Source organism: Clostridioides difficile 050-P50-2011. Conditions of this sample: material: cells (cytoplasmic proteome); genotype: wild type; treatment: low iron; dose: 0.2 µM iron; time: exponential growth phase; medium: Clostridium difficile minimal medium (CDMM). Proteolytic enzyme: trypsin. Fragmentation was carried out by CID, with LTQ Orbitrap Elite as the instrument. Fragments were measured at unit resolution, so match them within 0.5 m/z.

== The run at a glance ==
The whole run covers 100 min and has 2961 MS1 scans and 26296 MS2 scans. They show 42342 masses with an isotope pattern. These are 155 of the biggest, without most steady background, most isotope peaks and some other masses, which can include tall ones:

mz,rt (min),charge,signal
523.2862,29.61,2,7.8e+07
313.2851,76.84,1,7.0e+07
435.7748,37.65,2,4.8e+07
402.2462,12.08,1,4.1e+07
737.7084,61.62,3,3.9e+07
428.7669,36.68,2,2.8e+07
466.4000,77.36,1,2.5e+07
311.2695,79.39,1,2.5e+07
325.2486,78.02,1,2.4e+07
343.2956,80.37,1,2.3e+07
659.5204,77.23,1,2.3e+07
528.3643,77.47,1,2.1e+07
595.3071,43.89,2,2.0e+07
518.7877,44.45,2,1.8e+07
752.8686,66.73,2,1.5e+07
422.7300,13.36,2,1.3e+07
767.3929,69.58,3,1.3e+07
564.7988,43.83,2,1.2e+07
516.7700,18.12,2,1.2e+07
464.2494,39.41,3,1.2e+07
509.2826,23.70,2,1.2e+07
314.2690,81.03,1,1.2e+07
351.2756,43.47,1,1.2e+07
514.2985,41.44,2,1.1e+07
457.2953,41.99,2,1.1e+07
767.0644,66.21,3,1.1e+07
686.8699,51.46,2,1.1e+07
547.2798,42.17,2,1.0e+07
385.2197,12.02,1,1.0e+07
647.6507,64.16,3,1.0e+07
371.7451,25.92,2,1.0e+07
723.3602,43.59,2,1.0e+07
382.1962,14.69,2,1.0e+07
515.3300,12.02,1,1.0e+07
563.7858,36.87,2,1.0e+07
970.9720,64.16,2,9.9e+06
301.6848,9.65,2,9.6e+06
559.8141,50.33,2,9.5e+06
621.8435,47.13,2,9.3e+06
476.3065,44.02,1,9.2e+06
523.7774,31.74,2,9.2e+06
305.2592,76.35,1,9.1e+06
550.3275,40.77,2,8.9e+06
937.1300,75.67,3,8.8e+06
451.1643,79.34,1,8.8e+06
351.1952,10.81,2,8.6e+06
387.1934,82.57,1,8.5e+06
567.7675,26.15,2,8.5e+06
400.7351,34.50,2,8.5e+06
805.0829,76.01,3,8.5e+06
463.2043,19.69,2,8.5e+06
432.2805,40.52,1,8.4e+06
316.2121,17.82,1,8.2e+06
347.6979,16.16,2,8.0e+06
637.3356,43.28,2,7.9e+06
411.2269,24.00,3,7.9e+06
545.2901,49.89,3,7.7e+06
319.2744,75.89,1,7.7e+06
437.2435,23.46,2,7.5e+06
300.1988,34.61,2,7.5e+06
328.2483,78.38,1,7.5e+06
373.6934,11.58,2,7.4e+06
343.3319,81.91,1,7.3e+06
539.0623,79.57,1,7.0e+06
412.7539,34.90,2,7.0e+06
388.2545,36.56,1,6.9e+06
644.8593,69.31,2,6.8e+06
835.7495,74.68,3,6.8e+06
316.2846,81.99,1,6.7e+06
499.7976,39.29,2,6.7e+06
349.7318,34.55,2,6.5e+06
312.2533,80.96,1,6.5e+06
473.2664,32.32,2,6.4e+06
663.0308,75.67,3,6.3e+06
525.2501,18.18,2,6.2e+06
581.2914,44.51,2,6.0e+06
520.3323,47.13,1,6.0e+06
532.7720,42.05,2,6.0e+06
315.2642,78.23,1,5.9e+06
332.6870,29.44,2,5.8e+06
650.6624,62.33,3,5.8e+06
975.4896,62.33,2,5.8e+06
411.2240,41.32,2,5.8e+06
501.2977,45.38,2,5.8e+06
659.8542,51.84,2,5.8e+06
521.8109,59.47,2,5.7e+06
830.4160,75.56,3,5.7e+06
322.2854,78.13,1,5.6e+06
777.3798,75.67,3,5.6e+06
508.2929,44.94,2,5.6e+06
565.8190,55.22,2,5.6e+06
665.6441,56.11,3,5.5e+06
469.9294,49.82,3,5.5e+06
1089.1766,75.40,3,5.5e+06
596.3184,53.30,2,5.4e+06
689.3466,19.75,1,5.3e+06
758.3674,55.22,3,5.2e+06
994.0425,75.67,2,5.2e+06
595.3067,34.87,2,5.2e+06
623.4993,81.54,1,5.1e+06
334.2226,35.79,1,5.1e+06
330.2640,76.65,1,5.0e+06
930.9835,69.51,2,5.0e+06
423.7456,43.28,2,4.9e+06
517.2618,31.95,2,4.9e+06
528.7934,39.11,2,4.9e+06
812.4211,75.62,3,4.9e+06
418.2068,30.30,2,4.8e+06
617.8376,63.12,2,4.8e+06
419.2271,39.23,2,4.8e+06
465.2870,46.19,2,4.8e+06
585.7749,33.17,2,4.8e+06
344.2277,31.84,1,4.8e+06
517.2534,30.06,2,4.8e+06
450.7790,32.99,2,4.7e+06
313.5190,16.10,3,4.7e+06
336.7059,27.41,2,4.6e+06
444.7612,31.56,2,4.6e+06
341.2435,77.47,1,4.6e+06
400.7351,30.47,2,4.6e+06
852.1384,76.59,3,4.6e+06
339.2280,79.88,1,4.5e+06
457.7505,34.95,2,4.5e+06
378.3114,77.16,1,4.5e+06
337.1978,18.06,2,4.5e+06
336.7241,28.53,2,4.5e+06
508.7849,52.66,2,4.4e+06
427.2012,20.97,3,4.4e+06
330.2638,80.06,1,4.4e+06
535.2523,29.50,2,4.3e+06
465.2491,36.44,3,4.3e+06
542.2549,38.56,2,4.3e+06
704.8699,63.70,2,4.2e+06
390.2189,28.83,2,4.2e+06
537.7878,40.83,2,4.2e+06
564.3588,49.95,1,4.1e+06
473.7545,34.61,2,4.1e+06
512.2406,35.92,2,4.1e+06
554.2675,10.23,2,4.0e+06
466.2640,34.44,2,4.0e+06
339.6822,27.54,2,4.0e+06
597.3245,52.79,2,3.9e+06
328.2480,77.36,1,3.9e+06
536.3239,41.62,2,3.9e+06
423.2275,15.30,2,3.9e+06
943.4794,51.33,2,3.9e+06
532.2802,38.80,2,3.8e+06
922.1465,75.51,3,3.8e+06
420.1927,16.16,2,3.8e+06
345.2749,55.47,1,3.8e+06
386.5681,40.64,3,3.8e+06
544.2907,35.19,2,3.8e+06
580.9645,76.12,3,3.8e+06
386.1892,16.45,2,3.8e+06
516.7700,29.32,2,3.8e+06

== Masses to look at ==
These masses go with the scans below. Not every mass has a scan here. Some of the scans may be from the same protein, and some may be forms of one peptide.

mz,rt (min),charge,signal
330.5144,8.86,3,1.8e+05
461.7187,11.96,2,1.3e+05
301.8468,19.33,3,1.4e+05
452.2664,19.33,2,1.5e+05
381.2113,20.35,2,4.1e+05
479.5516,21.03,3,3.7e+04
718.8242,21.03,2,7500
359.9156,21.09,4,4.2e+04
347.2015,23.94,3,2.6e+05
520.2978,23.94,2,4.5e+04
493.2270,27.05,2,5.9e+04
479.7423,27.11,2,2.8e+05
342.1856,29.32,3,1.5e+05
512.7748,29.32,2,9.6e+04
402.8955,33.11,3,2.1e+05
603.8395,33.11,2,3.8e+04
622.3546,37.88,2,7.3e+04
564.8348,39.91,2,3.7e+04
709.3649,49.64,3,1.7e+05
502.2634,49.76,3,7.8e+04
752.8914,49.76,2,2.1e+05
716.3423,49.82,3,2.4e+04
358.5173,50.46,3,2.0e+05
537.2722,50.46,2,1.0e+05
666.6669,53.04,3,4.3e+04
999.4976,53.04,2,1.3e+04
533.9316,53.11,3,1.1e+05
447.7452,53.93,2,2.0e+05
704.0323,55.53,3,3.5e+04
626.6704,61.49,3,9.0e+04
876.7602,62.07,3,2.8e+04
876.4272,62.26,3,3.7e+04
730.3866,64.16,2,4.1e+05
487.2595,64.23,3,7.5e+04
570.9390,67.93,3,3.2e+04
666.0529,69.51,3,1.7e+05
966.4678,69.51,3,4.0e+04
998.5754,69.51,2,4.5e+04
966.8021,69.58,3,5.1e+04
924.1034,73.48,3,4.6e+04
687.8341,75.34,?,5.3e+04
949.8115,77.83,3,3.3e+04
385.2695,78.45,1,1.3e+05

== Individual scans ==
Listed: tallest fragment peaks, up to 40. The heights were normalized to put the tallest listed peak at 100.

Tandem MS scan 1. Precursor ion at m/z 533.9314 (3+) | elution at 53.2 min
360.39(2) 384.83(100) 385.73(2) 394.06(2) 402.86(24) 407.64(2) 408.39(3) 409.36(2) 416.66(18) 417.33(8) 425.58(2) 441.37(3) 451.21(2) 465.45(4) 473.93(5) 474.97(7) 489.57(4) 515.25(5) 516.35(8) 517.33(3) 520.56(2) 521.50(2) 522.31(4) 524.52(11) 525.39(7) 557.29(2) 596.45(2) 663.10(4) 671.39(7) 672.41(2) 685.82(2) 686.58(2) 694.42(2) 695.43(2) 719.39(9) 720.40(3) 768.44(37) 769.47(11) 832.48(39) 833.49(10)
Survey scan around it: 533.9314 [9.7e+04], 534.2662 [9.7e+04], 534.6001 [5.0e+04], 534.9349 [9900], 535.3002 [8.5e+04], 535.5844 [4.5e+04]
Interpretation: FQKADEIPFDYAR
Confidence: 0.99
Source protein: Magnesium-transporting ATPase, P-type 1 (mgtA1, Q180M4)
Assigned peaks: {"384.83": "y6++", "416.66": "b7++", "441.37": "y7++", "465.45": "b8++", "596.45": "b10++", "663.10": "y11++", "671.39": "y5+", "672.41": "y5+ isotope", "719.39": "b6+", "720.40": "b6+ isotope", "768.44": "y6+", "769.47": "y6+ isotope", "832.48": "b7+", "833.49": "b7+ isotope"}

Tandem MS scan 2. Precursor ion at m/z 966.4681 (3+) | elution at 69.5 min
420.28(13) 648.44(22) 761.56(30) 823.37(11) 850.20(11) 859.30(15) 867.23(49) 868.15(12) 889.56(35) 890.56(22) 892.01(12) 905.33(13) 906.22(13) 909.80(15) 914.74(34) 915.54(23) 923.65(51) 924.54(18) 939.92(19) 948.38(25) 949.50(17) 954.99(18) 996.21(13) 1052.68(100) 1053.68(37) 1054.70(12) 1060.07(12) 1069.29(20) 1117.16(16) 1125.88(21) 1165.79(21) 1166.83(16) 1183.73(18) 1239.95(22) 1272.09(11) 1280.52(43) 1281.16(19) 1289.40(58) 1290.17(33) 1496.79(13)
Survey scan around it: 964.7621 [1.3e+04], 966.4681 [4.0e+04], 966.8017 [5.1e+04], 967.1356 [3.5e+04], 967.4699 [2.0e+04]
Interpretation: KAFDTLM[+15.9949]SQNSYSNEIYQLDLVSSK
Confidence: 0.90
Source protein: ABC transporter, permease protein (BN1095_340293, A0A069AVP4)
Assigned peaks: {"420.28": "y4+", "648.44": "y6+", "761.56": "y7+", "823.37": "b7+", "867.23": "b15++", "889.56": "y8+", "890.56": "y8+ isotope", "914.74": "b16-H2O++", "923.65": "b16++", "996.21": "b17-H2O++", "1052.68": "y9+", "1053.68": "y9+ isotope", "1060.07": "b18-H2O++", "1069.29": "b18++", "1125.88": "b19++", "1165.79": "y10+", "1166.83": "y10+ isotope", "1239.95": "b21++", "1289.40": "b22++"}

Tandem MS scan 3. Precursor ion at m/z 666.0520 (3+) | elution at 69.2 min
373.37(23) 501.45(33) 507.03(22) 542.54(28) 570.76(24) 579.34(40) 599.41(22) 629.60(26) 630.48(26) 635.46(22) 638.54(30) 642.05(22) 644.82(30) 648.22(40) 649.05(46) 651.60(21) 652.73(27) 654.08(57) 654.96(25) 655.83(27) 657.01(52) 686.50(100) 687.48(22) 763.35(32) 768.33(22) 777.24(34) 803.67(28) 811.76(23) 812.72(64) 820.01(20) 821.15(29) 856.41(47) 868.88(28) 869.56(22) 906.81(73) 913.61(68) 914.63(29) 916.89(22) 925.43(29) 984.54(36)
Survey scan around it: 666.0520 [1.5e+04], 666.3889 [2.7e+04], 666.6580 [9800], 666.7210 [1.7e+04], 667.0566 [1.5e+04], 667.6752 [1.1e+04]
Interpretation: ALSGTAVDAVVVGGIGQGAIIK
Confidence: 0.90
Source protein: Dinitrogenase iron-molybdenum cofactor (BN1095_470139, A0A031WIJ0)
Assigned peaks: {"373.37": "y3+", "501.45": "y5+", "507.03": "y11++", "542.54": "b12++", "570.76": "b13++", "599.41": "b14++", "629.60": "y6+", "655.83": "b15++", "686.50": "y7+", "687.48": "y7+ isotope", "777.24": "b18++", "803.67": "b19-H2O++", "812.72": "b19++", "856.41": "y9+", "906.81": "y20++", "913.61": "y10+", "914.63": "y10+ isotope", "984.54": "b11+"}

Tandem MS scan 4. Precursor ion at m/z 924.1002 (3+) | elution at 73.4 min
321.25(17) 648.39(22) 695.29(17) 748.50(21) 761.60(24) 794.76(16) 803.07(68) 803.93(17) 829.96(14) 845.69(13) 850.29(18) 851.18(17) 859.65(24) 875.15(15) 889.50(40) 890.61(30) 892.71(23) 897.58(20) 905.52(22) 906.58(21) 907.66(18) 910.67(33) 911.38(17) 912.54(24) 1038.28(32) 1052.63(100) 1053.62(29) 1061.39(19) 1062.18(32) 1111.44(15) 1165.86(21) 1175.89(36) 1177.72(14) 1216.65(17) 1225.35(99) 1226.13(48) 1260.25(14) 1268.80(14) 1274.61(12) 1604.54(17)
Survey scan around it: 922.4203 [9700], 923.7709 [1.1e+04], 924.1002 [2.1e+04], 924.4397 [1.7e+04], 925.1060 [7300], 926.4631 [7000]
Interpretation: AFDTLM[+15.9949]SQNSYSNEIYQLDLVSSK at M+1
Confidence: 0.80
Source protein: ABC transporter, permease protein (BN1095_340293, A0A069AVP4), if the peptide is right
Assigned peaks: {"321.25": "y3+", "648.39": "y6+", "695.29": "b6+", "748.50": "y13++", "761.60": "y7+", "803.07": "b14++", "829.96": "y14++", "859.65": "b15++", "889.50": "y8+", "910.67": "b8+", "1038.28": "y18++", "1052.63": "y9+", "1053.62": "y9+ isotope", "1061.39": "b18++", "1111.44": "b10+", "1165.86": "y10+", "1175.89": "b20++", "1225.35": "b21++", "1268.80": "b22++", "1274.61": "b11+", "1604.54": "b14+"}

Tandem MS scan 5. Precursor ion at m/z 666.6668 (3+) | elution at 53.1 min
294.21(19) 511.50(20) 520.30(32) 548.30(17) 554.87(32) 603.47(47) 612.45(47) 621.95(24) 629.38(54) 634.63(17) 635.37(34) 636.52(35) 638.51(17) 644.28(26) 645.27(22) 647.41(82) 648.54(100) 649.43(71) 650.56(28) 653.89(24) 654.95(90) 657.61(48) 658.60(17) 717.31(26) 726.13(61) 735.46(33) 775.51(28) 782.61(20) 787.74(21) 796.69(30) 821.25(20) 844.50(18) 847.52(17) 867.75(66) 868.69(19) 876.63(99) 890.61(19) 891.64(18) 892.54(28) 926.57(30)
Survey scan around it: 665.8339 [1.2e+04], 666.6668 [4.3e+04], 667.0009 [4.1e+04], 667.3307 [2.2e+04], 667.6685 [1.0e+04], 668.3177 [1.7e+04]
Interpretation: FVSTLVQDSN[+0.9840]GNSQLIM[+15.9949]K
Confidence: 0.85
Runners-up: FVSTLVQDSNGN[+0.9840]SQLIM[+15.9949]K (0.10)
The peaks do not settle the modification site.
Source protein: Magnesium-transporting ATPase, P-type 1 (mgtA1, Q180M4)
Assigned peaks, taking the likeliest candidate: {"294.21": "y2+", "511.50": "y9++", "520.30": "y4+", "548.30": "b5+", "554.87": "y10++", "612.45": "y11++", "629.38": "b6-H2O+", "647.41": "b6+", "648.54": "y5+", "726.13": "y13++", "735.46": "y6+", "775.51": "b7+", "782.61": "y14++", "796.69": "b15++", "876.63": "y16++", "890.61": "b8+"}

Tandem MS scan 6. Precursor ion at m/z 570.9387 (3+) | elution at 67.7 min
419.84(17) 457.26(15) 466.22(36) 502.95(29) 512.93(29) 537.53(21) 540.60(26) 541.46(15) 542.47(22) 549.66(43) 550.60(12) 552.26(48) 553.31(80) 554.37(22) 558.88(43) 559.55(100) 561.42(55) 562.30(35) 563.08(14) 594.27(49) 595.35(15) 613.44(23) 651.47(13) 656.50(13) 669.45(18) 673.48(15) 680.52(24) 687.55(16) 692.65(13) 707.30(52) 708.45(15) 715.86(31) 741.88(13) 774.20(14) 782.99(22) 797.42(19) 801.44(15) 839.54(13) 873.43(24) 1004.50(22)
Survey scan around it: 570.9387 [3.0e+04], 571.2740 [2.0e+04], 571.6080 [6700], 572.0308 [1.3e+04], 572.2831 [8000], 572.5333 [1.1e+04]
Interpretation: QSVSSVVGEMLQDGM[+15.9949]K
Confidence: 0.90
Source protein: Magnesium-transporting ATPase, P-type 1 (mgtA1, Q180M4)
Assigned peaks: {"419.84": "y7++", "466.22": "y4+", "502.95": "b10++", "512.93": "y9++", "559.55": "b11++", "594.27": "y5+", "595.35": "y5+ isotope", "669.45": "b7-H2O+", "707.30": "y6+", "708.45": "y6+ isotope", "782.99": "b15++ or y15-H2O++", "873.43": "b9+", "1004.50": "b10+"}

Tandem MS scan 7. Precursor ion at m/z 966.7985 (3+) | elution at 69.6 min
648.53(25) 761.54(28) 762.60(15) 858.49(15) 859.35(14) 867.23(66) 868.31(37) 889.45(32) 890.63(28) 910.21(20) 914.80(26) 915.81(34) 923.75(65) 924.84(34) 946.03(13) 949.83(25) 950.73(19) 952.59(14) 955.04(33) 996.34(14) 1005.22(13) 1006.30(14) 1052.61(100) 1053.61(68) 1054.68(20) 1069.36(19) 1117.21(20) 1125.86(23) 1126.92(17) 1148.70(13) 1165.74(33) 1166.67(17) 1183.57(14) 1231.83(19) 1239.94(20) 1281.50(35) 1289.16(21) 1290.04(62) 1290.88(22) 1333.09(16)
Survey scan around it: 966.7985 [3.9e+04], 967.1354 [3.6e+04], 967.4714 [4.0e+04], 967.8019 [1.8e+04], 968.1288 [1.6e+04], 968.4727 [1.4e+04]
Relative to scan 2, the neutral mass is about 0.99 Da heavier. Recurring here: that scan's b15++, b16++, y7+, y8+, y9+ and y10+.
Interpretation: KAFDTLM[+15.9949]SQN[+0.9840]SYSNEIYQLDLVSSK
Confidence: 0.55
Runners-up: KAFDTLM[+15.9949]SQ[+0.9840]NSYSNEIYQLDLVSSK (0.15); KAFDTLM[+15.9949]SQNSYSN[+0.9840]EIYQLDLVSSK (0.10)
The peaks do not settle the modification site.
Source protein: ABC transporter, permease protein (BN1095_340293, A0A069AVP4)
Assigned peaks, taking the likeliest candidate: {"761.54": "y7+", "762.60": "y7+ isotope", "858.49": "b15-H2O++", "867.23": "b15++", "889.45": "y8+", "923.75": "b16++", "1052.61": "y9+", "1053.61": "y9+ isotope", "1117.21": "b19-H2O++", "1148.70": "y10-NH3+", "1165.74": "y10+", "1166.67": "y10+ isotope", "1183.57": "b20++", "1290.04": "b22++", "1333.09": "b23++"}

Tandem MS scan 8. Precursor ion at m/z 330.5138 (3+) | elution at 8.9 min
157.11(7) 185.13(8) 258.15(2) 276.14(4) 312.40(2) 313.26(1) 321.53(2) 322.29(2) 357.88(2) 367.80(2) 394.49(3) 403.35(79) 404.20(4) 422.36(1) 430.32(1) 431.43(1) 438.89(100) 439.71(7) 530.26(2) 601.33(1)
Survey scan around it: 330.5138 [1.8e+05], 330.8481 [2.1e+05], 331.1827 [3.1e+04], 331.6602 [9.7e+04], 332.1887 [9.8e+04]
Interpretation: LAANSKEEK
Confidence: 0.99
Source protein: Membrane protein insertase YidC (oxaA, A0A031WGA3)
Assigned peaks: {"157.11": "a2+", "185.13": "b2+", "276.14": "y2+", "403.35": "y7++", "438.89": "y8++"}

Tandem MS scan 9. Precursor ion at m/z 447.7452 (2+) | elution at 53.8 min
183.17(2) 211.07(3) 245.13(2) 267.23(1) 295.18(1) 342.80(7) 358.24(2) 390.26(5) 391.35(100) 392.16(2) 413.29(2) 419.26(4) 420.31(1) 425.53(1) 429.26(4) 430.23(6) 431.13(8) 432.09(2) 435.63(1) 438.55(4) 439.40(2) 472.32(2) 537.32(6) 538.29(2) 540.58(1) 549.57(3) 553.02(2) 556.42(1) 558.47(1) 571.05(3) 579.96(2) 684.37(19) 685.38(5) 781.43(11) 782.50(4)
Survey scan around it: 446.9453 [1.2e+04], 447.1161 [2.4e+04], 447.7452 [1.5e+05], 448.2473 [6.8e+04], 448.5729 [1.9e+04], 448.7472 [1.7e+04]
Interpretation: IPFFQSR
Confidence: 0.95
Source protein: Magnesium-transporting ATPase, P-type 1 (mgtA1, Q180M4)
Assigned peaks: {"211.07": "b2+", "342.80": "y5++", "358.24": "b3+", "390.26": "y3+", "391.35": "y6++", "537.32": "y4+", "538.29": "y4+ isotope", "684.37": "y5+", "685.38": "y5+ isotope", "781.43": "y6+", "782.50": "y6+ isotope"}

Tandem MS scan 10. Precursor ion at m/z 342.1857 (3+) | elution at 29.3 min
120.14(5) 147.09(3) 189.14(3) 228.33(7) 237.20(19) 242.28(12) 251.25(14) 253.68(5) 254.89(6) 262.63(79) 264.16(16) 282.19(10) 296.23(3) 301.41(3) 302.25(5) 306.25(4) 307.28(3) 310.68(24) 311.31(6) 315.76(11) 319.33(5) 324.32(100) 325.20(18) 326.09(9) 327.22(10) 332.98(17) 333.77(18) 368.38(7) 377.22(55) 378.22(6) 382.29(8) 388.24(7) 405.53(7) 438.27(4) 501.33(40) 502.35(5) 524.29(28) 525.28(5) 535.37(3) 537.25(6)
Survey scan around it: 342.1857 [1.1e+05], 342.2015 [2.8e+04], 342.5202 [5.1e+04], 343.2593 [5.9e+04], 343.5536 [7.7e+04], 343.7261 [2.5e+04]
Interpretation: SKATLFDSR
Confidence: 0.98
Source protein: Magnesium-transporting ATPase, P-type 1 (mgtA1, Q180M4)
Assigned peaks: {"120.14": "immonium F", "189.14": "y3++", "242.28": "b5-H2O++", "251.25": "b5++", "262.63": "y4++", "315.76": "b6-H2O++", "319.33": "y5++", "377.22": "y3+", "378.22": "y3+ isotope", "382.29": "b7++", "388.24": "b4+", "501.33": "b5+", "502.35": "b5+ isotope", "524.29": "y4+", "525.28": "y4+ isotope"}

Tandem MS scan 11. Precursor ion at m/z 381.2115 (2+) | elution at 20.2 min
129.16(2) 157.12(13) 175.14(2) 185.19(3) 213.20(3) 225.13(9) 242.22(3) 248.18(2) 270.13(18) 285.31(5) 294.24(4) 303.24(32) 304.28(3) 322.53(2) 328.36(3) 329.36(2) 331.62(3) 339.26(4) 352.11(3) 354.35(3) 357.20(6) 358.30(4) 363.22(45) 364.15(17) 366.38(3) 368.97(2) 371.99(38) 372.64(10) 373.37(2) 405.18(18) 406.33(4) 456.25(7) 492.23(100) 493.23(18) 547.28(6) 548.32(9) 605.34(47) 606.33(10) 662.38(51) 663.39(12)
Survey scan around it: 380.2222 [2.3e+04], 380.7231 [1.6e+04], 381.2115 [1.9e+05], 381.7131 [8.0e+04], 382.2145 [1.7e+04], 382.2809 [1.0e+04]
Interpretation: VGISTER
Confidence: 0.99
Source protein: Magnesium-transporting ATPase, P-type 1 (mgtA1, Q180M4)
Assigned peaks: {"129.16": "a2+", "157.12": "b2+", "175.14": "y1+", "242.22": "a3+", "270.13": "b3+", "303.24": "y5++", "339.26": "b4-H2O+", "357.20": "b4+", "371.99": "p-H2O++", "405.18": "y3+", "406.33": "y3+ isotope", "492.23": "y4+", "493.23": "y4+ isotope", "605.34": "y5+", "606.33": "y5+ isotope", "662.38": "y6+", "663.39": "y6+ isotope"}

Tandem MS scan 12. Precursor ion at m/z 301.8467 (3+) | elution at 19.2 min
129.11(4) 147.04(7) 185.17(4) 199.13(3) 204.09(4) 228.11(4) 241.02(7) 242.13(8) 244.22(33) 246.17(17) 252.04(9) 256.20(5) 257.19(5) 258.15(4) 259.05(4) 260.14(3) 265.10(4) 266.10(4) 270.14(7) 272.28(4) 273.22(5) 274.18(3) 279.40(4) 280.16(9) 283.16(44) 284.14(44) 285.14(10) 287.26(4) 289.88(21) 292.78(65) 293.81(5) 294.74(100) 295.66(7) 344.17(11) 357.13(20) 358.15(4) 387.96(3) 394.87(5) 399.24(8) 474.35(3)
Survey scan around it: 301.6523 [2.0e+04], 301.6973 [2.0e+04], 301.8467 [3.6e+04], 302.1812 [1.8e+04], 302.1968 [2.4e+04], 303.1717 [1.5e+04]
Interpretation: ESVTALKR
Confidence: 0.98
Source protein: Magnesium-transporting ATPase, P-type 1 (mgtA1, Q180M4)
Assigned peaks: {"244.22": "y4++", "294.74": "y5++", "344.17": "y6++"}

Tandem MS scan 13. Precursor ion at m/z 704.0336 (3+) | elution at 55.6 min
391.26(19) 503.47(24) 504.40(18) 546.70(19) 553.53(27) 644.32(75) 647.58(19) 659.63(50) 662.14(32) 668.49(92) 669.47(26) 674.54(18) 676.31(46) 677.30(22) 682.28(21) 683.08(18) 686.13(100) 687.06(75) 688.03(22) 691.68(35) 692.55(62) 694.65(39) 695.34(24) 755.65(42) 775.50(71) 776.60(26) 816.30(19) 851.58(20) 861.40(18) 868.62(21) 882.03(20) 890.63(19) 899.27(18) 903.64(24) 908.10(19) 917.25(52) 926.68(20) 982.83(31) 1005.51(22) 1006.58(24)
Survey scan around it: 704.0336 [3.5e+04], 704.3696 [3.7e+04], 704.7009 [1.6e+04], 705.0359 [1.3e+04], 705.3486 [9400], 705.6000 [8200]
Interpretation: KFVSTLVQDSN[+0.9840]GNSQLIMK
Confidence: 0.90
Source protein: Magnesium-transporting ATPase, P-type 1 (mgtA1, Q180M4)
Assigned peaks: {"391.26": "y3+", "503.47": "y9++", "546.70": "y10++", "553.53": "b10++", "668.49": "y12++", "676.31": "b6+", "677.30": "b6+ isotope", "775.50": "b7+", "776.60": "b7+ isotope", "851.58": "b16-H2O++", "868.62": "y16++", "890.63": "y8+", "903.64": "b8+", "908.10": "b17-H2O++", "917.25": "b17++", "982.83": "b18++", "1005.51": "y9+"}

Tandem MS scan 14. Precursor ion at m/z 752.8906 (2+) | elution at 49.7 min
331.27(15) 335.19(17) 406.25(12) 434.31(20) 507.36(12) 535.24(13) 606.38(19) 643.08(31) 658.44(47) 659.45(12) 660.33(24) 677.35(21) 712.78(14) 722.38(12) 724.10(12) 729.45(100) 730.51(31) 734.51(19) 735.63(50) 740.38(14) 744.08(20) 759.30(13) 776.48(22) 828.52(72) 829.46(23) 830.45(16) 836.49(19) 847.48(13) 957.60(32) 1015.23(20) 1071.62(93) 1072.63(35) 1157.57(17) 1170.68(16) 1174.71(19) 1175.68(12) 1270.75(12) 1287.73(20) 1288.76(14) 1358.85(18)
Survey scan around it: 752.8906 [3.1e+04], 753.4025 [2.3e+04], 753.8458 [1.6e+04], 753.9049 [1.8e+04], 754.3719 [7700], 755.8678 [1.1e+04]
Interpretation: GYNVNEVANNVIAK
Confidence: 0.99
Source protein: ABC transporter, permease protein (BN1095_340293, A0A069AVP4)
Assigned peaks: {"331.27": "y3+", "335.19": "b3+", "406.25": "a4+", "434.31": "b4+", "643.08": "y12++", "658.44": "y6+", "659.45": "y6+ isotope", "660.33": "b6-NH3+", "677.35": "b6+", "729.45": "y7+", "730.51": "y7+ isotope", "744.08": "p-H2O++", "759.30": "b7-NH3+", "776.48": "b7+", "828.52": "y8+", "847.48": "b8+", "957.60": "y9+", "1071.62": "y10+", "1072.63": "y10+ isotope", "1157.57": "b11-NH3+", "1170.68": "y11+", "1174.71": "b11+", "1175.68": "b11+ isotope", "1270.75": "b12-NH3+", "1287.73": "b12+", "1288.76": "b12+ isotope", "1358.85": "b13+"}

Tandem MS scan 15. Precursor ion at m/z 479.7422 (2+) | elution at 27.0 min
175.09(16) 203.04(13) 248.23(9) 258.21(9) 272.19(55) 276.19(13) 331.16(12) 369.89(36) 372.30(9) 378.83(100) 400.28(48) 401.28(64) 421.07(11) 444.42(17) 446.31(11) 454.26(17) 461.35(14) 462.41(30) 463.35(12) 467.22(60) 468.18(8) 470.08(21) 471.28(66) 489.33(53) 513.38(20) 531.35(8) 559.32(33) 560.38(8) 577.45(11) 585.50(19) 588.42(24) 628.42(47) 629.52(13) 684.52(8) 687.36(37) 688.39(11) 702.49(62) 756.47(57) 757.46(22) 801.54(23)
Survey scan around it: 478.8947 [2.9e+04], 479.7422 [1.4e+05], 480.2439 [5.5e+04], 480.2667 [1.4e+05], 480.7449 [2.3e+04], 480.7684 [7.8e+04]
Interpretation: AMQDIQPR
Confidence: 0.99
Source protein: Membrane protein insertase YidC (oxaA, A0A031WGA3)
Assigned peaks: {"175.09": "a2+ or y1+", "203.04": "b2+", "272.19": "y2+", "331.16": "b3+", "378.83": "y6++", "400.28": "y3+", "444.42": "y7++", "446.31": "b4+", "513.38": "y4+", "531.35": "a5+", "559.32": "b5+", "560.38": "b5+ isotope", "628.42": "y5+", "629.52": "y5+ isotope", "687.36": "b6+", "688.39": "b6+ isotope", "756.47": "y6+", "757.46": "y6+ isotope"}

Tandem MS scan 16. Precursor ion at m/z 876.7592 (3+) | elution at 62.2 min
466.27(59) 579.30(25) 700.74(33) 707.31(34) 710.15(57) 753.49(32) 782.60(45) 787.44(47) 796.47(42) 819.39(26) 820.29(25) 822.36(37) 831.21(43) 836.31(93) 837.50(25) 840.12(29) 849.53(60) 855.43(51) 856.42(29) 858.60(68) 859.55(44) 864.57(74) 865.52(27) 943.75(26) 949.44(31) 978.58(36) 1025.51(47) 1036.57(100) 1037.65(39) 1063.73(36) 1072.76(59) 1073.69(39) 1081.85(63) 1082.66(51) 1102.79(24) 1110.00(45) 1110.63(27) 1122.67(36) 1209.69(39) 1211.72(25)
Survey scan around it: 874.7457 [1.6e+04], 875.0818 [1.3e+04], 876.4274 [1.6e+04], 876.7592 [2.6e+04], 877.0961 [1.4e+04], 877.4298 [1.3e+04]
Interpretation: TSEIYRDIGSSPDGLSIEQIGSM[+15.9949]R at M+1
Confidence: 0.90
Source protein: Magnesium-transporting ATPase, P-type 1 (mgtA1, Q180M4)
Assigned peaks: {"466.27": "y4+", "579.30": "y5+", "707.31": "y6+", "710.15": "y13++", "753.49": "y14++", "796.47": "b15++", "819.39": "y7-NH3+", "836.31": "y7+", "837.50": "y7+ isotope", "840.12": "b16++", "949.44": "y8+", "978.58": "b8+", "1036.57": "y9+", "1037.65": "y9+ isotope", "1081.85": "b20++", "1110.00": "b21++", "1122.67": "b10+", "1209.69": "b11+"}

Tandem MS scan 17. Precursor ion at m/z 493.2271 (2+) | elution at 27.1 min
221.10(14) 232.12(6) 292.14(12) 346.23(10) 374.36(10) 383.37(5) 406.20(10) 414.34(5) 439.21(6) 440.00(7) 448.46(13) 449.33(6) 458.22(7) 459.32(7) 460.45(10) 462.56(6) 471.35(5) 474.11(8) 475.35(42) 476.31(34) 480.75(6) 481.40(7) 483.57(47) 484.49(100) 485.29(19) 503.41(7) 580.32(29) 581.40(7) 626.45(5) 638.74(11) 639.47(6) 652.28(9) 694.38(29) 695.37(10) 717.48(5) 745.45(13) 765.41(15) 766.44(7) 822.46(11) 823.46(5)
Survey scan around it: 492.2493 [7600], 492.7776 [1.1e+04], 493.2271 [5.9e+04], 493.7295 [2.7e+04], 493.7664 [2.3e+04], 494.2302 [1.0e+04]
Interpretation: YGANSFNGR
Confidence: 0.99
Source protein: Magnesium-transporting ATPase, P-type 1 (mgtA1, Q180M4)
Assigned peaks: {"221.10": "b2+", "232.12": "y2+", "292.14": "b3+", "346.23": "y3+", "374.36": "y7-H2O++", "383.37": "y7++", "406.20": "b4+", "484.49": "p-H2O++", "580.32": "y5+", "581.40": "y5+ isotope", "694.38": "y6+", "695.37": "y6+ isotope", "765.41": "y7+", "766.44": "y7+ isotope", "822.46": "y8+", "823.46": "y8+ isotope"}

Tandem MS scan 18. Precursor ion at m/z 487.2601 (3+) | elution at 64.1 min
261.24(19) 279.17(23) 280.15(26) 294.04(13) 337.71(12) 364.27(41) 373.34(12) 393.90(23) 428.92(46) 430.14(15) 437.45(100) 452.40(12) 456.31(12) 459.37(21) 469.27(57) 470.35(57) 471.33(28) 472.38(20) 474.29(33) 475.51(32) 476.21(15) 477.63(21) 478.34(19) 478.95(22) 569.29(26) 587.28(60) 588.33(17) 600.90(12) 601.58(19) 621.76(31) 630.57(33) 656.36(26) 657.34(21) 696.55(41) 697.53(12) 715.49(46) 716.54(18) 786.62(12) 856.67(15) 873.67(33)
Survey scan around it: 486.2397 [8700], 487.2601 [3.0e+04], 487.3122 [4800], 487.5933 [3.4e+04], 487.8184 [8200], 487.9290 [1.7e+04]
Interpretation: AEGDTISANLDLLK
Confidence: 0.99
Source protein: Dinitrogenase iron-molybdenum cofactor (BN1095_470139, A0A031WIJ0)
Assigned peaks: {"337.71": "b7++", "364.27": "b8-H2O++", "393.90": "y7++", "437.45": "y8++", "456.31": "b5-H2O+", "474.29": "b5+", "569.29": "b6-H2O+", "587.28": "b6+", "588.33": "b6+ isotope", "600.90": "b12++", "601.58": "y5+", "630.57": "y12++", "656.36": "b7-H2O+", "715.49": "y6+", "716.54": "y6+ isotope", "786.62": "y7+", "873.67": "y8+"}

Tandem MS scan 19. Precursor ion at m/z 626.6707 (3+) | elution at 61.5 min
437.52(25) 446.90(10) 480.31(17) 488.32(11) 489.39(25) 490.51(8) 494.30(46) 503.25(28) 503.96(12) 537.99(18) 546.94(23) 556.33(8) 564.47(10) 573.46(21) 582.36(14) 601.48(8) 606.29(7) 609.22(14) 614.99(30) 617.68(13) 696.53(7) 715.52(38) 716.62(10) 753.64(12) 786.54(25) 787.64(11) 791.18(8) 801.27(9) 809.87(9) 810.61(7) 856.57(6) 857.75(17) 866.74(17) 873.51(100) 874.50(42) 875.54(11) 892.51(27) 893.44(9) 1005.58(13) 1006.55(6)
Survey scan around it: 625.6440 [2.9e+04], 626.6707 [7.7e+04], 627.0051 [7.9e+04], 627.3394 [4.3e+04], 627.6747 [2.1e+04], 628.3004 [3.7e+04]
Compared with scan 18, this peptide measures about 418.23 Da heavier. Recurring here: that scan's y5+, y6+, y7+, y8+ and y8++. Shifted by that mass, divided by the ion's charge: that scan's b5+ to 892.51 (b8+ here), b6+ to 1005.58 (b9+ here), b7++ to 546.94 (b10++ here), b12++ to 809.87 (b15++ here).
Interpretation: VYRAEGDTISANLDLLK
Confidence: 0.99
Source protein: Dinitrogenase iron-molybdenum cofactor (BN1095_470139, A0A031WIJ0)
Assigned peaks: {"437.52": "y8++", "446.90": "b8++", "488.32": "y4+", "503.25": "b9++", "537.99": "b10-H2O++", "546.94": "b10++", "573.46": "b11-H2O++", "582.36": "b11++", "601.48": "y5+", "715.52": "y6+", "716.62": "y6+ isotope", "753.64": "b14++", "786.54": "y7+", "787.64": "y7+ isotope", "809.87": "b15++", "856.57": "y8-NH3+", "866.74": "b16++", "873.51": "y8+", "874.50": "y8+ isotope", "892.51": "b8+", "893.44": "b8+ isotope", "1005.58": "b9+", "1006.55": "b9+ isotope"}

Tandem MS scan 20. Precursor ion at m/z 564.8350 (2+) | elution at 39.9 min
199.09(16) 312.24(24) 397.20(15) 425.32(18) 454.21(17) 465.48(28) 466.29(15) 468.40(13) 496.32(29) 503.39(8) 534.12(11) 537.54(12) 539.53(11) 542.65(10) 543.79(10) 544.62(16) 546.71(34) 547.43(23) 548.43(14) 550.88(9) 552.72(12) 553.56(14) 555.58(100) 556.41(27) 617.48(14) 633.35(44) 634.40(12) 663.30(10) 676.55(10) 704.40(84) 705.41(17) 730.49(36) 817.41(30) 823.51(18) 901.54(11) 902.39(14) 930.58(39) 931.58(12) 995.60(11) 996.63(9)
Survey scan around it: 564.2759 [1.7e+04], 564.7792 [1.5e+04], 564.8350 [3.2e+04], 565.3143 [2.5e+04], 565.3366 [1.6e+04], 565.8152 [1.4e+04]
Interpretation: VVLIAAPSSSGK
Confidence: 0.90
Source protein: Phosphoribulokinase/uridine kinase (udk, A0A381I7A5)
Assigned peaks: {"199.09": "b2+", "312.24": "b3+", "425.32": "b4+", "468.40": "a5+", "496.32": "b5+", "555.58": "p-H2O++", "633.35": "y7+", "634.40": "y7+ isotope", "704.40": "y8+", "705.41": "y8+ isotope", "817.41": "y9+", "930.58": "y10+", "931.58": "y10+ isotope"}

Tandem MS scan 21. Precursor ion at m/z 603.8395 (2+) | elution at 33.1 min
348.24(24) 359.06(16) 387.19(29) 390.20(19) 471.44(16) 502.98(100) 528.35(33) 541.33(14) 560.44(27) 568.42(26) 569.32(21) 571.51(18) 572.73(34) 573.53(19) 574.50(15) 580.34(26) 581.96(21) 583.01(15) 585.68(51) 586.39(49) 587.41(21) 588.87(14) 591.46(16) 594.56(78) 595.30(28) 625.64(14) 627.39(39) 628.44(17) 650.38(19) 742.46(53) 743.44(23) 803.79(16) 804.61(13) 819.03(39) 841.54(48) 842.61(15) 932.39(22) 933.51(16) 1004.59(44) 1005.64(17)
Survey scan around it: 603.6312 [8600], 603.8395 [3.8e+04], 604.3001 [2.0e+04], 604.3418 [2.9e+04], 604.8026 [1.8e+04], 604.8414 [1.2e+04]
Interpretation: TTYVDVGPVKK
Confidence: 0.99
Source protein: ABC transporter, permease protein (BN1095_340293, A0A069AVP4)
Assigned peaks: {"348.24": "b3-H2O+", "471.44": "y4+", "502.98": "y9++", "528.35": "y5+", "580.34": "b5+", "594.56": "p-H2O++", "627.39": "y6+", "628.44": "y6+ isotope", "742.46": "y7+", "743.44": "y7+ isotope", "841.54": "y8+", "842.61": "y8+ isotope", "932.39": "b9+", "933.51": "b9+ isotope", "1004.59": "y9+", "1005.64": "y9+ isotope"}

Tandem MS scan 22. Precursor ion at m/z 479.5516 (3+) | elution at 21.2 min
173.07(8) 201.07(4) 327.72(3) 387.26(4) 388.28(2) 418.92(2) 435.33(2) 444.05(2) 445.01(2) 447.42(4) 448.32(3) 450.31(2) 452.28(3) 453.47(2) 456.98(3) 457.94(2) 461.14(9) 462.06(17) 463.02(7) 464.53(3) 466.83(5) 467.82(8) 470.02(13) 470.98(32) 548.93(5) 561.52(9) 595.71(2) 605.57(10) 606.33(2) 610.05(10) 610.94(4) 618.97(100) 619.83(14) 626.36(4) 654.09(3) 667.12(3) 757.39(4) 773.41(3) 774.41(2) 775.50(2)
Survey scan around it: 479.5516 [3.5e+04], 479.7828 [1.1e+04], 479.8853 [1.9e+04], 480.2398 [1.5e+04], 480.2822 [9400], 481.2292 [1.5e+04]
Interpretation: SLDNGDLDHEHGK
Confidence: 0.90
Source protein: Dinitrogenase iron-molybdenum cofactor (BN1095_470139, A0A031WIJ0)
Assigned peaks: {"173.07": "a2+", "201.07": "b2+", "452.28": "y4-H2O+", "470.02": "y4+ or b5-NH3+", "548.93": "b10++", "561.52": "y10++", "610.05": "y11-H2O++", "618.97": "y11++"}

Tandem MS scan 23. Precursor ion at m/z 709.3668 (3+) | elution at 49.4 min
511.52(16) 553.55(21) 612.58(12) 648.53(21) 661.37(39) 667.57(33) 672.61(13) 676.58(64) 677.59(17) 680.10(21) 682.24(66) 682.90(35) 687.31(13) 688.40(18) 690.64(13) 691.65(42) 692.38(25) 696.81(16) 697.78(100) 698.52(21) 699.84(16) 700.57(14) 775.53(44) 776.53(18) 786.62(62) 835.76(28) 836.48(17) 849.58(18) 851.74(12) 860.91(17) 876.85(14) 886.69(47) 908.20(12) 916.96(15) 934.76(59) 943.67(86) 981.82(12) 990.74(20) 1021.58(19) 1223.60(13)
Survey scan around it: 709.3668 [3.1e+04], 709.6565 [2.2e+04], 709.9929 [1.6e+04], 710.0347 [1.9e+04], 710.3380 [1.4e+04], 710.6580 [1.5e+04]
Compared with scan 13, the neutral mass is about 16.00 Da heavier. Recurring here: scan 13's b7+ and b10++. Shifted by that mass, divided by the ion's charge: that scan's y9+ to 1021.58, y9++ to 511.52, y16++ to 876.85.
Interpretation: KFVSTLVQDSN[+0.9840]GNSQLIM[+15.9949]K
Confidence: 0.95
Source protein: Magnesium-transporting ATPase, P-type 1 (mgtA1, Q180M4)
Assigned peaks: {"511.52": "y9++", "553.55": "b10++", "612.58": "y11++", "648.53": "y5+", "676.58": "y12++ or b6+", "696.81": "b13++", "775.53": "b7+", "776.53": "b7+ isotope", "849.58": "y7+", "851.74": "b16-H2O++", "860.91": "b16++", "876.85": "y16++", "908.20": "b17-H2O++", "916.96": "b17++ or y17-H2O++", "981.82": "b18-H2O++", "990.74": "b18++ or y18-H2O++", "1021.58": "y9+", "1223.60": "y11+"}

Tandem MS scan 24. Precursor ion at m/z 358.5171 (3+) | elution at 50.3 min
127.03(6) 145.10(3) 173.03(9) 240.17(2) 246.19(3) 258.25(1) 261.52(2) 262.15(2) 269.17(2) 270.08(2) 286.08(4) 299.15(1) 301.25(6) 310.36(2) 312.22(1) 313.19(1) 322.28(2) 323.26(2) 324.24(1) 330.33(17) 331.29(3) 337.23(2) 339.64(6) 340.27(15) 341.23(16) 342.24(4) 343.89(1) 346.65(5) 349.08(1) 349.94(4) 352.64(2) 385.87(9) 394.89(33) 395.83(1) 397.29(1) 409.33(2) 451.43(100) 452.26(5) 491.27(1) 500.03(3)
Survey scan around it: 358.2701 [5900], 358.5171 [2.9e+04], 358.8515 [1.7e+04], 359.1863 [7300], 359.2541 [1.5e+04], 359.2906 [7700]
Interpretation: GDIEHIFSR
Confidence: 0.99
Source protein: Magnesium-transporting ATPase, P-type 1 (mgtA1, Q180M4)
Assigned peaks: {"145.10": "a2+", "173.03": "b2+", "286.08": "b3+", "330.33": "y5++", "385.87": "y6-H2O++", "394.89": "y6++", "409.33": "y3+", "451.43": "y7++"}

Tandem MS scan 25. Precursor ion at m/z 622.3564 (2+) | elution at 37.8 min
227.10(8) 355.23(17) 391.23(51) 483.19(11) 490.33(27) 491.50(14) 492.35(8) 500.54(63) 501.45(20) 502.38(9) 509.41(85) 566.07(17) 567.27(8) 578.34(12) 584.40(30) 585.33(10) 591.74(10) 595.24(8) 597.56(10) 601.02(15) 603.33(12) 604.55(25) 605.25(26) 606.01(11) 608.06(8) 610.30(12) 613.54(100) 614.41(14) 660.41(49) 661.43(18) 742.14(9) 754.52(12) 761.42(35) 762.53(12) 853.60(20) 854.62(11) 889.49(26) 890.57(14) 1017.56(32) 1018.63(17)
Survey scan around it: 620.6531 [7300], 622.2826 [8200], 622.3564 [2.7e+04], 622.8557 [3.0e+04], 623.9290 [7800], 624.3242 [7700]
Interpretation: LIQQTGLVSER
Confidence: 0.99
Source protein: Elongation factor 4 (lepA, Q182F4)
Assigned peaks: {"227.10": "b2+", "355.23": "b3+", "391.23": "y3+", "483.19": "b4+", "490.33": "y4+", "500.54": "y9-H2O++", "509.41": "y9++", "566.07": "y10++", "584.40": "b5+", "603.33": "y5+", "613.54": "p-H2O++", "660.41": "y6+", "661.43": "y6+ isotope", "754.52": "b7+", "761.42": "y7+", "762.53": "y7+ isotope", "853.60": "b8+", "854.62": "b8+ isotope", "889.49": "y8+", "890.57": "y8+ isotope", "1017.56": "y9+", "1018.63": "y9+ isotope"}

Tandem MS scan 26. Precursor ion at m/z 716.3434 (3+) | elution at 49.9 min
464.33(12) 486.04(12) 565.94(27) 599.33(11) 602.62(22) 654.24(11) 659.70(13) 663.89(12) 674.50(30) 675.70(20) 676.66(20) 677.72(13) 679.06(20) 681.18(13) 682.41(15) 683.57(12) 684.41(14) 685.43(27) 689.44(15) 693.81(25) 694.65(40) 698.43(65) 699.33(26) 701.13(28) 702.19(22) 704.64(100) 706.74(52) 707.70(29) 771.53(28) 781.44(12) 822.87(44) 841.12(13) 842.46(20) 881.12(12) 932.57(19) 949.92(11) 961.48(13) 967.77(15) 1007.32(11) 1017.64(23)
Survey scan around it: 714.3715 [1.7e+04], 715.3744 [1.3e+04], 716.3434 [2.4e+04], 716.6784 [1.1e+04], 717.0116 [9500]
Interpretation: VGDTITDSNNPTEEPLPGYK
Confidence: 0.90
Source protein: Elongation factor 4 (lepA, Q182F4)
Assigned peaks: {"464.33": "y4+", "565.94": "y10++", "674.50": "y6+", "684.41": "b7-H2O+", "771.53": "b8-H2O+", "842.46": "b16++", "932.57": "y8+", "1017.64": "b10+"}

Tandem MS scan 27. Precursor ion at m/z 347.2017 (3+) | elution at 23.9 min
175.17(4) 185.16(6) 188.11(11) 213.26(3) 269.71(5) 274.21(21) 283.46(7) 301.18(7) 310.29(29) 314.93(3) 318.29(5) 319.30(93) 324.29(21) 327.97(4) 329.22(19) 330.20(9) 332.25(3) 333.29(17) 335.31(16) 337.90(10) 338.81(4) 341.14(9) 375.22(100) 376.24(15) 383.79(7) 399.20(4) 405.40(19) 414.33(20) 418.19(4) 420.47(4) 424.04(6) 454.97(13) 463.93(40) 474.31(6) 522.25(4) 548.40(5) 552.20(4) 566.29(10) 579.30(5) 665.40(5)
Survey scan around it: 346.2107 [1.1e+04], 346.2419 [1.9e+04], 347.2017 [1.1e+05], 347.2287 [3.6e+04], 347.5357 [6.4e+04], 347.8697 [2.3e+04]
Interpretation: LVHESVTVR
Confidence: 0.99
Source protein: Magnesium-transporting ATPase, P-type 1 (mgtA1, Q180M4)
Assigned peaks: {"175.17": "y1+", "185.16": "a2+", "188.11": "y3++", "213.26": "b2+", "274.21": "y2+", "324.29": "b6-H2O++", "332.25": "b3-H2O+", "333.29": "b6++", "375.22": "y3+", "376.24": "y3+ isotope", "383.79": "b7++", "405.40": "y7-H2O++", "414.33": "y7++", "454.97": "y8-H2O++", "463.93": "y8++", "474.31": "y4+", "566.29": "b5+", "665.40": "b6+"}

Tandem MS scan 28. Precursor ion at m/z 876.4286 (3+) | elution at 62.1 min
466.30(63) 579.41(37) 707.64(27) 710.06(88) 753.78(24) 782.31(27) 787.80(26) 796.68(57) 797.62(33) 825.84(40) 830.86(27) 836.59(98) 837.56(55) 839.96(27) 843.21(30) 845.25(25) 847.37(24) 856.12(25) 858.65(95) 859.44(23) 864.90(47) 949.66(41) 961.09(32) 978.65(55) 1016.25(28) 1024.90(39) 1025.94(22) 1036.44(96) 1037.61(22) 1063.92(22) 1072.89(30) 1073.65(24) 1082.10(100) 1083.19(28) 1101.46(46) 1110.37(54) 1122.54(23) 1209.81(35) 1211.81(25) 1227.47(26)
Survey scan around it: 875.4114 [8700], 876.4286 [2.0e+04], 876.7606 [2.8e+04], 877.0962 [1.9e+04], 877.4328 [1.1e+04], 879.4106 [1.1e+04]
Interpretation: TSEIYRDIGSSPDGLSIEQIGSM[+15.9949]R
Confidence: 0.90
Source protein: Magnesium-transporting ATPase, P-type 1 (mgtA1, Q180M4)
Assigned peaks: {"466.30": "y4+", "579.41": "y5+", "707.64": "y6+", "710.06": "y13++", "753.78": "y14++", "796.68": "b15++", "825.84": "y16++", "836.59": "y7+", "837.56": "y7+ isotope", "839.96": "b16++", "843.21": "y23+++", "949.66": "y8+", "961.09": "b18++", "978.65": "b8+", "1016.25": "b19-H2O++", "1072.89": "b20-H2O++", "1110.37": "b21++", "1122.54": "b10+", "1209.81": "b11+", "1227.47": "b23++"}

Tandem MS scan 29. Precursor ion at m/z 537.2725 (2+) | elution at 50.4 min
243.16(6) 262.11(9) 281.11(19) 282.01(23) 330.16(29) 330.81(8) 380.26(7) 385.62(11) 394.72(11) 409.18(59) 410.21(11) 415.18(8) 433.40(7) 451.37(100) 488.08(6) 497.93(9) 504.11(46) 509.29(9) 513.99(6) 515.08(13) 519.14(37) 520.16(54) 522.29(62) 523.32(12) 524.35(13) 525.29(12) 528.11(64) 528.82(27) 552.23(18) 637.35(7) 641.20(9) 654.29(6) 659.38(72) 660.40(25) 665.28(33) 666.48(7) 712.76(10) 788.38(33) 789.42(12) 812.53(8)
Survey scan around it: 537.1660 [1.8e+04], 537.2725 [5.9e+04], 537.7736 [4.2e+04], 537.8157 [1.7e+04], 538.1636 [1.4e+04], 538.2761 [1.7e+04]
Same neutral mass as scan 24, in a different charge state and at about the same time. The peaks in common include that scan's y3+, y5++, y6++ and y7++.
Interpretation: GDIEHIFSR
Confidence: 0.99
Source protein: Magnesium-transporting ATPase, P-type 1 (mgtA1, Q180M4)
Assigned peaks: {"262.11": "y2+", "330.16": "y5++", "394.72": "y6++", "409.18": "y3+", "410.21": "y3+ isotope", "415.18": "b4+", "451.37": "y7++", "522.29": "y4+", "523.32": "y4+ isotope", "528.11": "p-H2O++", "552.23": "b5+", "637.35": "a6+", "659.38": "y5+", "660.40": "y5+ isotope", "665.28": "b6+", "788.38": "y6+", "789.42": "y6+ isotope", "812.53": "b7+"}

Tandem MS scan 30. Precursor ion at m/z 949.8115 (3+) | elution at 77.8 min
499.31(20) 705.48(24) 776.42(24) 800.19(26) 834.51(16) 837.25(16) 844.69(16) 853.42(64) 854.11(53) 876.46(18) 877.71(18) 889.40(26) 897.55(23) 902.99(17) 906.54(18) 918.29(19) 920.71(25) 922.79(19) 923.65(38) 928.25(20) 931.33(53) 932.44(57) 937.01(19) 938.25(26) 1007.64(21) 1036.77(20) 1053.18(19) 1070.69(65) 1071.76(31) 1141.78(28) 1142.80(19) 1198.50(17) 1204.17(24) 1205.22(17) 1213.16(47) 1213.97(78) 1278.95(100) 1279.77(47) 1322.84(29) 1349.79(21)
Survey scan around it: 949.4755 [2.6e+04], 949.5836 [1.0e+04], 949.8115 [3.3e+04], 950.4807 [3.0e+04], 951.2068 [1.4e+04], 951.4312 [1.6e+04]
Interpretation: LSYGEQDTLTQLENLAFM[+15.9949]ATTVISGK at M+1
Confidence: 0.85
Source protein: Magnesium-transporting ATPase, P-type 1 (mgtA1, Q180M4)
Assigned peaks: {"705.48": "y7+", "776.42": "y8+ or b7-NH3+", "844.69": "b15-H2O++", "853.42": "b15++", "876.46": "b8-H2O+", "889.40": "b16++", "906.54": "y9-NH3+", "920.71": "y17++", "923.65": "y9+", "1007.64": "b9+", "1070.69": "y10+", "1141.78": "y11+", "1142.80": "y11+ isotope", "1213.97": "y22++", "1278.95": "b23++", "1349.79": "b12+"}

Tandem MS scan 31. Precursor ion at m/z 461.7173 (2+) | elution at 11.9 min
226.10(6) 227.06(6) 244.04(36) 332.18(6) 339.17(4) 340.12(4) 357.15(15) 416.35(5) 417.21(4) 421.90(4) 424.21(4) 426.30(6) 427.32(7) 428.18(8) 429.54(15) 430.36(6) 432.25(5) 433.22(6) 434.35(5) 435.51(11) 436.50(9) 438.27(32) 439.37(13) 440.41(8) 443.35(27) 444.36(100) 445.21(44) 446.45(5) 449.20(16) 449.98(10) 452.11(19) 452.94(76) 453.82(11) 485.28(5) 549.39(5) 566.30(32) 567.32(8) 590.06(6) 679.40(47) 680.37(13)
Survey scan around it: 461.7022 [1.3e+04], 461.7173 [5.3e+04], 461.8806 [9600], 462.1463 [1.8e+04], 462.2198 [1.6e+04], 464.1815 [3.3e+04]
Interpretation: DQLQGSM[+15.9949]K
Confidence: 0.90
Source protein: Membrane protein insertase YidC (oxaA, A0A031WGA3)
Assigned peaks: {"226.10": "b2-H2O+", "244.04": "b2+", "339.17": "b3-H2O+", "357.15": "b3+", "438.27": "y4+", "452.94": "p-H2O++", "485.28": "b4+", "566.30": "y5+", "567.32": "y5+ isotope", "679.40": "y6+", "680.37": "y6+ isotope"}

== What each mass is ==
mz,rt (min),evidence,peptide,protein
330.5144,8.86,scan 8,LAANSKEEK,oxaA
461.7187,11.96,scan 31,DQLQGSM[+15.9949]K,oxaA
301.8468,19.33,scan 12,ESVTALKR,mgtA1
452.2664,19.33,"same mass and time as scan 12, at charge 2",ESVTALKR,mgtA1
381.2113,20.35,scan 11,VGISTER,mgtA1
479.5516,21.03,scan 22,SLDNGDLDHEHGK,Dinitrogenase iron-molybdenum cofactor (A0A031WIJ0)
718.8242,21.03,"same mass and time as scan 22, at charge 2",SLDNGDLDHEHGK,Dinitrogenase iron-molybdenum cofactor (A0A031WIJ0)
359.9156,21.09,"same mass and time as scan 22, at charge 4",SLDNGDLDHEHGK,Dinitrogenase iron-molybdenum cofactor (A0A031WIJ0)
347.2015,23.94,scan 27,LVHESVTVR,mgtA1
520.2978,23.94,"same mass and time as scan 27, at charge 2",LVHESVTVR,mgtA1
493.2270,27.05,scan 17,YGANSFNGR,mgtA1
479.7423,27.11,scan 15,AMQDIQPR,oxaA
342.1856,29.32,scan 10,SKATLFDSR,mgtA1
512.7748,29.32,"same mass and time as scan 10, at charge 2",SKATLFDSR,mgtA1
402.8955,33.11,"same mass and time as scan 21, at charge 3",TTYVDVGPVKK,"ABC transporter, permease protein (A0A069AVP4)"
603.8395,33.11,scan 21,TTYVDVGPVKK,"ABC transporter, permease protein (A0A069AVP4)"
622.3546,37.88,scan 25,LIQQTGLVSER,lepA
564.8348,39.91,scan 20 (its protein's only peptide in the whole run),VVLIAAPSSSGK,udk (rests on one peptide)
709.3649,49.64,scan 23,KFVSTLVQDSN[+0.9840]GNSQLIM[+15.9949]K,mgtA1
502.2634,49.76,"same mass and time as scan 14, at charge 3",GYNVNEVANNVIAK,"ABC transporter, permease protein (A0A069AVP4)"
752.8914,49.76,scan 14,GYNVNEVANNVIAK,"ABC transporter, permease protein (A0A069AVP4)"
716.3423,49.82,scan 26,VGDTITDSNNPTEEPLPGYK,lepA
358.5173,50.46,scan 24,GDIEHIFSR,mgtA1
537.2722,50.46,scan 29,GDIEHIFSR,mgtA1
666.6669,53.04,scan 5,FVSTLVQDSN[+0.9840]GNSQLIM[+15.9949]K (site uncertain),mgtA1
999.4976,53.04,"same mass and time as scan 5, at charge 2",FVSTLVQDSN[+0.9840]GNSQLIM[+15.9949]K (site uncertain),mgtA1
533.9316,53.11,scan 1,FQKADEIPFDYAR,mgtA1
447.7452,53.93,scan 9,IPFFQSR,mgtA1
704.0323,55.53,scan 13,KFVSTLVQDSN[+0.9840]GNSQLIMK,mgtA1
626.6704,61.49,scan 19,VYRAEGDTISANLDLLK,Dinitrogenase iron-molybdenum cofactor (A0A031WIJ0)
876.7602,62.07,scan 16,TSEIYRDIGSSPDGLSIEQIGSM[+15.9949]R at M+1,mgtA1
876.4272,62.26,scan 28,TSEIYRDIGSSPDGLSIEQIGSM[+15.9949]R,mgtA1
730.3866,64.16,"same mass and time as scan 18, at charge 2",AEGDTISANLDLLK,Dinitrogenase iron-molybdenum cofactor (A0A031WIJ0)
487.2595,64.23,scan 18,AEGDTISANLDLLK,Dinitrogenase iron-molybdenum cofactor (A0A031WIJ0)
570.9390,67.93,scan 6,QSVSSVVGEMLQDGM[+15.9949]K,mgtA1
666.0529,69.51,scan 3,ALSGTAVDAVVVGGIGQGAIIK,Dinitrogenase iron-molybdenum cofactor (A0A031WIJ0)
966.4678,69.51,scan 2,KAFDTLM[+15.9949]SQNSYSNEIYQLDLVSSK,"ABC transporter, permease protein (A0A069AVP4)"
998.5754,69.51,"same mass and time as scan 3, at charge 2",ALSGTAVDAVVVGGIGQGAIIK,Dinitrogenase iron-molybdenum cofactor (A0A031WIJ0)
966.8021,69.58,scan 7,KAFDTLM[+15.9949]SQN[+0.9840]SYSNEIYQLDLVSSK (site uncertain),"ABC transporter, permease protein (A0A069AVP4)"
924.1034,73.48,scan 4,AFDTLM[+15.9949]SQNSYSNEIYQLDLVSSK at M+1 (uncertain),"ABC transporter, permease protein (A0A069AVP4), if the peptide is right"
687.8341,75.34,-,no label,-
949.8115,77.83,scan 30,LSYGEQDTLTQLENLAFM[+15.9949]ATTVISGK at M+1,mgtA1
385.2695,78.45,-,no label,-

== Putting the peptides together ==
- Scans 1, 5, 6, 9, 10, 11, 12, 13, 16, 17, 23, 24, 27, 28, 29 and 30: 13 peptides of Magnesium-transporting ATPase, P-type 1 (mgtA1, Q180M4). These scans cover residues 2-10, 19-42, 45-53, 130-138, 198-223, 411-451, 470-485, 526-533, 556-562 and 814-820 of its 887 residues.
- Scans 2, 7, 14 and 21: 3 peptides of ABC transporter, permease protein (BN1095_340293, A0A069AVP4). These scans cover residues 121-131 and 216-254 of its 410 residues. Scan 4 may belong here too.
- Scans 3, 18, 19 and 22: 4 peptides of Dinitrogenase iron-molybdenum cofactor (BN1095_470139, A0A031WIJ0). These scans cover residues 39-51, 57-78 and 86-102 of its 123 residues.
- Scans 8, 15 and 31: 3 peptides of Membrane protein insertase YidC (oxaA, A0A031WGA3). These scans cover residues 50-57, 162-169 and 216-224 of its 235 residues.
- Scans 25 and 26: 2 peptides of Elongation factor 4 (lepA, Q182F4). These scans cover residues 28-38 and 274-293 of its 601 residues.